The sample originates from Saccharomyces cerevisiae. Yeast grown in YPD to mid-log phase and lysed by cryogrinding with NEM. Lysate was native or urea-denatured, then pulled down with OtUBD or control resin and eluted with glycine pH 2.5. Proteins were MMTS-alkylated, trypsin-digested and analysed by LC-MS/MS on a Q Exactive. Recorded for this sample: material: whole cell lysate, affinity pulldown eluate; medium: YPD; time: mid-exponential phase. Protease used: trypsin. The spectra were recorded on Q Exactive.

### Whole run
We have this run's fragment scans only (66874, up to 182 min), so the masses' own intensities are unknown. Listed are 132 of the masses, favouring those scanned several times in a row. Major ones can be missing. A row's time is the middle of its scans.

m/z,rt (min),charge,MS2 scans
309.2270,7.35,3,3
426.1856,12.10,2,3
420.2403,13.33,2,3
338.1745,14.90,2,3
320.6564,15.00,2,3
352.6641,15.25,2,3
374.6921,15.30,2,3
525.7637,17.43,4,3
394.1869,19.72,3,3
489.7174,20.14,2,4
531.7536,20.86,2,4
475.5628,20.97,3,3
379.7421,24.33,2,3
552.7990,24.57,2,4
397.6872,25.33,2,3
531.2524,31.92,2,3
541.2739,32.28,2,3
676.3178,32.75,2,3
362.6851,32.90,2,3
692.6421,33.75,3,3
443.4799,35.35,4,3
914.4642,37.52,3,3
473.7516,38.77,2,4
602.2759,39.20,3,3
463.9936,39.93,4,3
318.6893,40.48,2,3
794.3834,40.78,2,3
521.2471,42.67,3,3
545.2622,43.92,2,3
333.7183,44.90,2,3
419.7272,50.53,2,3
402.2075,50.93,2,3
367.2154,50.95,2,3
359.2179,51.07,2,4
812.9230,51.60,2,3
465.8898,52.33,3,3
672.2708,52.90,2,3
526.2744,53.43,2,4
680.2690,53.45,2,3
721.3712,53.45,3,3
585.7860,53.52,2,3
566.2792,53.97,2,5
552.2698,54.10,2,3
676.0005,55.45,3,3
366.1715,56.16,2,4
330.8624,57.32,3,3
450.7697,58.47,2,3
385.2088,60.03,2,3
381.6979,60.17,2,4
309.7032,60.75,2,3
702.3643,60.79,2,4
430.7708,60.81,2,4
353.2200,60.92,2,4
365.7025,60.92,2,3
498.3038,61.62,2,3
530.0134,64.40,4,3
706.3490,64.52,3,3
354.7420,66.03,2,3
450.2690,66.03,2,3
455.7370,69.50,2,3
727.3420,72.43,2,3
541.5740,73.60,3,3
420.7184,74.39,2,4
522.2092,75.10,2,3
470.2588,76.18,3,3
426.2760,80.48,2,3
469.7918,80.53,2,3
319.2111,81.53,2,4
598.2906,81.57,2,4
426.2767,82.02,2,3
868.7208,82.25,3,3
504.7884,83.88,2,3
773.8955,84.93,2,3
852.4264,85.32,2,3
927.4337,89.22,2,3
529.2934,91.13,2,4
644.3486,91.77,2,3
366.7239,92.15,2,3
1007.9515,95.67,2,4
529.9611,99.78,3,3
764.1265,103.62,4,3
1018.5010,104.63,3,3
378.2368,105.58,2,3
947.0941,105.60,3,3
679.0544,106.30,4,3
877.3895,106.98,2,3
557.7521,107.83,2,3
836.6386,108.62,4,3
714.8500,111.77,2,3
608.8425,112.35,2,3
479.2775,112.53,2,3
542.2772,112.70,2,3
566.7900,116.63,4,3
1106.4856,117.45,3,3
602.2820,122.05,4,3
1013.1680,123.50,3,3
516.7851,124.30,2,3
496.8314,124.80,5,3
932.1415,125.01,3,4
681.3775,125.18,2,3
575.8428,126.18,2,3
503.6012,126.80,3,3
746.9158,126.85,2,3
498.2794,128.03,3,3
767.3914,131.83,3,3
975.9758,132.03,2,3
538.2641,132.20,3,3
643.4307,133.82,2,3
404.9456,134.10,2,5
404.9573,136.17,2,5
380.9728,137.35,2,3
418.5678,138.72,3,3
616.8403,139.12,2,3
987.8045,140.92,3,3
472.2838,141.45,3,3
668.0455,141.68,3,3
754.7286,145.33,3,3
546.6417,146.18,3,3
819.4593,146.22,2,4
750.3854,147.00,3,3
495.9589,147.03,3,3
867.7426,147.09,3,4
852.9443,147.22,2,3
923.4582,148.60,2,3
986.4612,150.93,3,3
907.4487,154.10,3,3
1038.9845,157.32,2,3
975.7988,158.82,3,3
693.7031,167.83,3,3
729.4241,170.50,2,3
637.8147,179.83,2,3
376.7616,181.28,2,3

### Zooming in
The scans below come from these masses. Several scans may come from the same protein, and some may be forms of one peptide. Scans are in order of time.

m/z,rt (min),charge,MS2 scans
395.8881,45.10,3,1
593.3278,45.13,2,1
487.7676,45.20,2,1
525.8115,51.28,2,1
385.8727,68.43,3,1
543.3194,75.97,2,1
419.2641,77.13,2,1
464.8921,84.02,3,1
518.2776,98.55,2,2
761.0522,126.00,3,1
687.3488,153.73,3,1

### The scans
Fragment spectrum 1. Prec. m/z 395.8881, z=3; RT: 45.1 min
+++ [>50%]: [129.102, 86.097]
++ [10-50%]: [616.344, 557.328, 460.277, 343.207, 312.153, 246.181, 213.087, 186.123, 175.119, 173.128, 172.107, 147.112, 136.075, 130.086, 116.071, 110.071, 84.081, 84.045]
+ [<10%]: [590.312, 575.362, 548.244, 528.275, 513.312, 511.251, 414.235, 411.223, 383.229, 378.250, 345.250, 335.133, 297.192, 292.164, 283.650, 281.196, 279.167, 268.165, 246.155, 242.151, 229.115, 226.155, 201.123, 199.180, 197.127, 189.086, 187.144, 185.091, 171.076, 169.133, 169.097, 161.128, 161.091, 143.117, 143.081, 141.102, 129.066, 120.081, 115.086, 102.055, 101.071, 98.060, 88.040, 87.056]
Best hit: GKLDNTPDVVK (confidence 0.99)
From: Isocitrate dehydrogenase [NADP] cytoplasmic (IDP2, P41939)
Peak assignments:
86.097: Imm-L/I
129.102: y1-H2O
84.081: Imm-K-NH3
557.328: y5
147.112: y1
312.153: PDV internal
130.086: y1-NH3
173.128: y3(2+)
186.123: b2
246.181: y2
460.277: y4
279.167: y5(2+)
169.097: b2-NH3
528.275: b5
141.102: b3-H2O(2+)
414.235: b4
411.223: PDVV internal
345.250: y3
281.196: b3-H2O
511.251: b5-NH3
88.040: Imm-D
87.056: Imm-N

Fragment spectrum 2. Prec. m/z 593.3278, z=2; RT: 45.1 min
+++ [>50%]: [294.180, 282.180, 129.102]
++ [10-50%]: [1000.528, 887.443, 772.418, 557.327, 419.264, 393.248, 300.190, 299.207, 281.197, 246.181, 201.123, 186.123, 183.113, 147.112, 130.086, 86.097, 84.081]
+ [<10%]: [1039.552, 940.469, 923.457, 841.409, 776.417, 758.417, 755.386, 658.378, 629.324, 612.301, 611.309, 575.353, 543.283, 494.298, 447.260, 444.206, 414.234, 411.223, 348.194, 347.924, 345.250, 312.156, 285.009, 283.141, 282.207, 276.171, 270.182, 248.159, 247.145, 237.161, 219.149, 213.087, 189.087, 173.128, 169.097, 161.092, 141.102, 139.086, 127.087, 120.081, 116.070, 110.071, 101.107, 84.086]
Same neutral mass as scan 1, at another charge and at about the same time. The peaks in common include that scan's b2, b4, y1, y2, y3 and y5.
Best hit: GKLDNTPDVVK (confidence 0.99)
From: Isocitrate dehydrogenase [NADP] cytoplasmic (IDP2, P41939)
Peak assignments:
129.102: y1-H2O
282.180: b3-NH3
147.112: y1
186.123: b2
84.081: Imm-K-NH3
1000.528: y9
887.443: y8
557.327: y5
130.086: y1-NH3
86.097: Imm-L/I
246.181: y2
772.418: y7
281.197: b3-H2O
299.207: b3
940.469: b9
169.097: b2-NH3
841.409: b8
345.250: y3
414.234: b4
658.378: y6
312.156: PDV internal
629.324: b6
213.087: PD internal
411.223: PDVV internal
612.301: b6-NH3
755.386: y7-NH3
444.206: LDNT internal
611.309: b6-H2O
101.107: Imm-K

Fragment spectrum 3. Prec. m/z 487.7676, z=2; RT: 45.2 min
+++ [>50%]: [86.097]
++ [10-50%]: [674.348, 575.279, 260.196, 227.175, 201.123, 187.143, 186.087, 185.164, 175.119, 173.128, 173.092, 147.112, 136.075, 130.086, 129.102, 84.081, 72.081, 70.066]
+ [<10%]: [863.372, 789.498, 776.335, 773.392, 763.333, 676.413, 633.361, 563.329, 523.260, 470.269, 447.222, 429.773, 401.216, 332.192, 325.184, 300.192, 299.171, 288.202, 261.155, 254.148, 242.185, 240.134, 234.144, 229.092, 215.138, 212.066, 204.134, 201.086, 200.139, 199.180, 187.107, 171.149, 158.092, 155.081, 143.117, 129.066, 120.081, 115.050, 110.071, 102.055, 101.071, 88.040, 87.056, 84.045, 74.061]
Best hit: NNLSTLANK (confidence 0.99)
From: DNA mismatch repair protein MSH6 (MSH6, Q03834)
Peak assignments:
86.097: Imm-L/I
129.102: y1-H2O
84.081: Imm-K-NH3
147.112: y1
130.086: y1-NH3
87.056: a1
229.092: b2
633.361: y6
332.192: y3
74.061: Imm-T
261.155: y2
212.066: b2-NH3
Probably co-isolated: NAILYRPK, 2+, precursor 487.79. Ions: b2 186.087, b3 299.171, y4 563.329, y5 676.413, y6 789.498

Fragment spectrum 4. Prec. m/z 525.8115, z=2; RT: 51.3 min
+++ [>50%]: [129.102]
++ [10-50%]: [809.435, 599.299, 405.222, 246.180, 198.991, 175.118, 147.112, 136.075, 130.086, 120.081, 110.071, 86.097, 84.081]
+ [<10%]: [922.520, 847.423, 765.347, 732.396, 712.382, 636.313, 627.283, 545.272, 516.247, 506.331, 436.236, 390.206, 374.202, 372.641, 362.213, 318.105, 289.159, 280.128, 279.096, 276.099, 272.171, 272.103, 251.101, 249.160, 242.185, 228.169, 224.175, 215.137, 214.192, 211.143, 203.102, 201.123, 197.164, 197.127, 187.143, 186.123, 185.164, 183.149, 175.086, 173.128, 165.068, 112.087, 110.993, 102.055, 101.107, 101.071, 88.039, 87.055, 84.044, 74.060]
Best hit: KLPLYSTTK (confidence 0.99)
From: Isocitrate dehydrogenase [NADP] cytoplasmic (IDP2, P41939)
Peak assignments:
129.102: y1-H2O
809.435: y7
84.081: Imm-K-NH3
86.097: Imm-L/I
147.112: y1
136.075: Imm-Y
405.222: y7(2+)
599.299: y5
130.086: y1-NH3
242.185: b2
712.382: y6
436.236: y4
74.060: Imm-T
224.175: b2-H2O
101.107: a1
374.202: PLY internal
922.520: y8
214.192: a2

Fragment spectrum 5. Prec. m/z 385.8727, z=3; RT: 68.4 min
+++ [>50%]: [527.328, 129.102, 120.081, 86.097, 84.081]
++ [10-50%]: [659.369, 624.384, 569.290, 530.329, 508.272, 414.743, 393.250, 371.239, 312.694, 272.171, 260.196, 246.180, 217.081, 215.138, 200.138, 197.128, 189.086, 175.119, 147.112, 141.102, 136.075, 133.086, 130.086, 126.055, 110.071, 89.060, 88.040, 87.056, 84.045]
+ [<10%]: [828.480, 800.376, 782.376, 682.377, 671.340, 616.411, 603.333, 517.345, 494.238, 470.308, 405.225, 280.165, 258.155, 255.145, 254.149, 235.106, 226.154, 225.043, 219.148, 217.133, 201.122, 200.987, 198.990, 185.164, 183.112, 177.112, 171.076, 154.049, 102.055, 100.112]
Best hit: NIKEYDFVK (confidence 0.99)
From: DNA mismatch repair protein MSH6 (MSH6, Q03834)
Peak assignments:
86.097: Imm-L/I
129.102: y1-H2O
120.081: Imm-F
84.081: Imm-K-NH3
147.112: y1
136.075: Imm-Y
130.086: y1-NH3
88.040: Imm-D
246.180: y2
393.250: y3
200.138: a2
87.056: a1
197.128: y3(2+)
84.045: Imm-E-H2O
508.272: y4
102.055: Imm-E
800.376: y6
782.376: y6-H2O
671.340: y5

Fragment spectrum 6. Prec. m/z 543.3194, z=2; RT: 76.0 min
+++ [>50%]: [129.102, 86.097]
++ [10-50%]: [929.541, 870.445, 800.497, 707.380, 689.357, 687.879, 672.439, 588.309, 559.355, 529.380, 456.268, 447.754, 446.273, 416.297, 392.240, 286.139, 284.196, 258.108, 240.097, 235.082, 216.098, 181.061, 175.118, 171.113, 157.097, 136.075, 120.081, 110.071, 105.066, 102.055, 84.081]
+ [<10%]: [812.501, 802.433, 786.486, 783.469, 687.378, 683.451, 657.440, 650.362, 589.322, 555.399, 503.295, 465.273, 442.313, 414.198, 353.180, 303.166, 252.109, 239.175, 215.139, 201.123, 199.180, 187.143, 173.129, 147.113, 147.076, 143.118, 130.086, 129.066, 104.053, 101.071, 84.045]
Best hit: LGLLTGANAAGK (confidence 0.90)
From: DNA mismatch repair protein MSH6 (MSH6, Q03834)
Peak assignments:
129.102: y1-H2O
86.097: Imm-L/I
689.357: y8
284.196: b3
588.309: y7
84.081: Imm-K-NH3
171.113: b2
802.433: y9
147.113: y1
130.086: y1-NH3
143.118: a2

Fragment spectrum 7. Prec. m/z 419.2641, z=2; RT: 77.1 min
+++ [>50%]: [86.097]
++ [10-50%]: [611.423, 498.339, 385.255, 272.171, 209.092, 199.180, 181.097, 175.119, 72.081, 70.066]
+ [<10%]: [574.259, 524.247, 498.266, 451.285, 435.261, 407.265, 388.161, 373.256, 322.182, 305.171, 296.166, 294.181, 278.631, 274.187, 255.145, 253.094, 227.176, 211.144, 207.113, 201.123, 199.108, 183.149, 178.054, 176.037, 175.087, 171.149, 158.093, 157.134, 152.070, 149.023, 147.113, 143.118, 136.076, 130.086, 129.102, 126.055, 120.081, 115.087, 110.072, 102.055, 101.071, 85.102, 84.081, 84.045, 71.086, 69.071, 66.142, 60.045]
Best hit: EPIIIPR (confidence 0.99)
From: Isocitrate dehydrogenase [NADP] cytoplasmic (IDP2, P41939)
Peak assignments:
86.097: Imm-L/I
272.171: y2
498.339: y4
385.255: y3
611.423: y5
70.066: Imm-P
175.119: y1
209.092: b2-H2O
199.180: II-CO internal
255.145: y2-NH3
227.176: II internal
84.045: Imm-E-H2O
183.149: PI-CO internal
435.261: b4-H2O
102.055: a1
158.093: y1-NH3
199.108: a2
211.144: PI internal

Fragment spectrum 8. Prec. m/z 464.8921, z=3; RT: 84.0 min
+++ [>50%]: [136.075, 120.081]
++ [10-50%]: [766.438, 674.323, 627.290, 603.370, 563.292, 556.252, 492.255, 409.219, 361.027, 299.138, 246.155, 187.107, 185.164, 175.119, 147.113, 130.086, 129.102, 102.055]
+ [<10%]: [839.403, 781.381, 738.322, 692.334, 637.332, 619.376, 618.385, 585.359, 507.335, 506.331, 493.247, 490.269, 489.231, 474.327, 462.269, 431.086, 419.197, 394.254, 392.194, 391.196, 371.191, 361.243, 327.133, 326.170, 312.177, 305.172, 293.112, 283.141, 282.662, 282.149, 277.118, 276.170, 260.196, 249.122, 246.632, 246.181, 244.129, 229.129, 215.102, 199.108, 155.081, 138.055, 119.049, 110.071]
Best hit: FKDVFEAM[+15.9949]YAR (confidence 0.99)
From: Isocitrate dehydrogenase [NADP] cytoplasmic (IDP2, P41939)
Peak assignments:
136.075: Imm-Y
120.081: Imm-F
409.219: y3
563.292: y5-CH4SO
492.255: y4-CH4SO
175.119: y1
556.252: y4
246.155: y2
102.055: Imm-E
187.107: DV-CO internal
627.290: y5
692.334: y6-CH4SO
391.196: b3
490.269: b4
249.122: FE-CO internal
276.170: b2
277.118: FE internal
215.102: DV internal
637.332: b5
738.322: y6-H2O
839.403: y7-CH4SO
229.129: y2-NH3
244.129: KD internal
392.194: y3-NH3
462.269: a4
Probably co-isolated: YYELTIK, 2+, precursor 465.25. Ions: y1 147.113, y2 260.196, b2 327.133, y3 361.243, y4 474.327, y5 603.370, y6 766.438

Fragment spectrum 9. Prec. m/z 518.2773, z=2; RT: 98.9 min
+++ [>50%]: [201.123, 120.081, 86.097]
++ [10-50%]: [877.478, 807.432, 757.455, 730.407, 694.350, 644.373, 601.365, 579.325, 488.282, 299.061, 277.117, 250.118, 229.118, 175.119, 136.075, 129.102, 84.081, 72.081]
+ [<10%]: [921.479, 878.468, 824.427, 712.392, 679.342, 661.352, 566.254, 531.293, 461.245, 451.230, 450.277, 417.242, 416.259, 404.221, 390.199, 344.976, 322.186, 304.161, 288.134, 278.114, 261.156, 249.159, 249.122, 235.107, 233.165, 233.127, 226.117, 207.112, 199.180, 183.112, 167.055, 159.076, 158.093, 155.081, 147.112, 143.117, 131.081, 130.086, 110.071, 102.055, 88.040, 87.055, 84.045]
Best hit: ASFELAIER (confidence 0.99)
From: Isocitrate dehydrogenase [NADP] cytoplasmic (IDP2, P41939)
Peak assignments:
86.097: Imm-L/I
120.081: Imm-F
601.365: y5
488.282: y4
730.407: y6
175.119: y1
877.478: y7
288.134: b3-H2O
417.242: y3
131.081: a2
159.076: b2
84.045: Imm-E-H2O
390.199: FEL internal
102.055: Imm-E
712.392: y6-H2O
304.161: y2
158.093: y1-NH3

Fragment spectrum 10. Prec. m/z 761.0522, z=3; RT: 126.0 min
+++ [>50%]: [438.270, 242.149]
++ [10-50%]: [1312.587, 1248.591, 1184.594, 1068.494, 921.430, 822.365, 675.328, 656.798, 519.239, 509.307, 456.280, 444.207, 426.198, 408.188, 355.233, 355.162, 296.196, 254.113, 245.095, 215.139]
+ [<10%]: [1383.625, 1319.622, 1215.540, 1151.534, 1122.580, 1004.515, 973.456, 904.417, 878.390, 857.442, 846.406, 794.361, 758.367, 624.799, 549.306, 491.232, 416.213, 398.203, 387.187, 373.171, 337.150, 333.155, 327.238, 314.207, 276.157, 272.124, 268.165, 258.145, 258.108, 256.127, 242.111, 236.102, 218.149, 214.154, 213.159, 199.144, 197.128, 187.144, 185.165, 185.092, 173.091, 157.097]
Best hit: FGQILESATVNTVQEDGIMTK (confidence 0.60); something unlisted (confidence 0.40)
From: Isocitrate dehydrogenase [NADP] cytoplasmic (IDP2, P41939), if the peptide is right
Peak assignments:
921.430: y8
758.367: b7-NH3
333.155: b3
904.417: y8-NH3
549.306: y5

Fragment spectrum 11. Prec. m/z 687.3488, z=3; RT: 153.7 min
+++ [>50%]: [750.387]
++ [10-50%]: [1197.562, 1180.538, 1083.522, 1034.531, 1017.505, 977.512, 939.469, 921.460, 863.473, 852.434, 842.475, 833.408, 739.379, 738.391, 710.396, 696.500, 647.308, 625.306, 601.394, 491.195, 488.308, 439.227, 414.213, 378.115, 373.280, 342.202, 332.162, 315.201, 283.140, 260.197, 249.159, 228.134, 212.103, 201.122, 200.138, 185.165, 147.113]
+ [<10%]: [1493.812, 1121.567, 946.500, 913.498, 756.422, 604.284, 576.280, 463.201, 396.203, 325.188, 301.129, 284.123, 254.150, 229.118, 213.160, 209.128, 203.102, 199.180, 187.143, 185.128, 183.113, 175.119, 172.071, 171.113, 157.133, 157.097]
Best hit: IYHPNINSSGNIC[+45.9877]LDILK (confidence 0.99)
From: Ubiquitin-conjugating enzyme E2-16 kDa (UBC5, P15732)
Peak assignments:
750.387: y6
414.213: b3
738.391: b6
378.115: C[+45.9877]LD internal
601.394: y5
1197.562: b11
625.306: b5
147.113: y1
260.197: y2
863.473: y7
852.434: b7
1034.531: y9
373.280: y3
491.195: IC[+45.9877]LD internal
228.134: NI internal
488.308: y4
201.122: LD-CO internal
921.460: b8-H2O
710.396: a6
647.308: b12-NH3(2+)
342.202: LDI internal
1083.522: b10
1017.505: y9-NH3
212.103: PN internal
249.159: a2
439.227: PNIN internal
939.469: b8
200.138: NI-CO internal
1180.538: b11-NH3
977.512: y8
187.143: y3(2+)
172.071: GN internal
229.118: LD internal
325.188: PNI internal
396.203: b3-H2O
1121.567: y10
301.129: YH internal

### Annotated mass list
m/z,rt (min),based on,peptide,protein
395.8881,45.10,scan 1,GKLDNTPDVVK,IDP2
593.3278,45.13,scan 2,GKLDNTPDVVK,IDP2
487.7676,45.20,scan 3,NNLSTLANK,MSH6
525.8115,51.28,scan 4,KLPLYSTTK,IDP2
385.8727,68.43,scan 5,NIKEYDFVK,MSH6
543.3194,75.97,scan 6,LGLLTGANAAGK,MSH6
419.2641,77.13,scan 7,EPIIIPR,IDP2
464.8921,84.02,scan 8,FKDVFEAM[+15.9949]YAR,IDP2
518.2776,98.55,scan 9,ASFELAIER,IDP2
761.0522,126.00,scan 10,FGQILESATVNTVQEDGIMTK (uncertain),"IDP2, if the peptide is right"
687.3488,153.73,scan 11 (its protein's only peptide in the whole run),IYHPNINSSGNIC[+45.9877]LDILK,UBC5 (rests on one peptide)

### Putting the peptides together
- Scans 1, 2, 4, 7, 8 and 9: 5 peptides of Isocitrate dehydrogenase [NADP] cytoplasmic (IDP2, P41939). These scans cover residues 110-116, 195-212, 223-233 and 344-354 of its 412 residues. Scan 10 may belong here too.
- Scans 3, 5 and 6: 3 peptides of DNA mismatch repair protein MSH6 (MSH6, Q03834). These scans cover residues 510-518, 601-609 and 977-988 of its 1242 residues.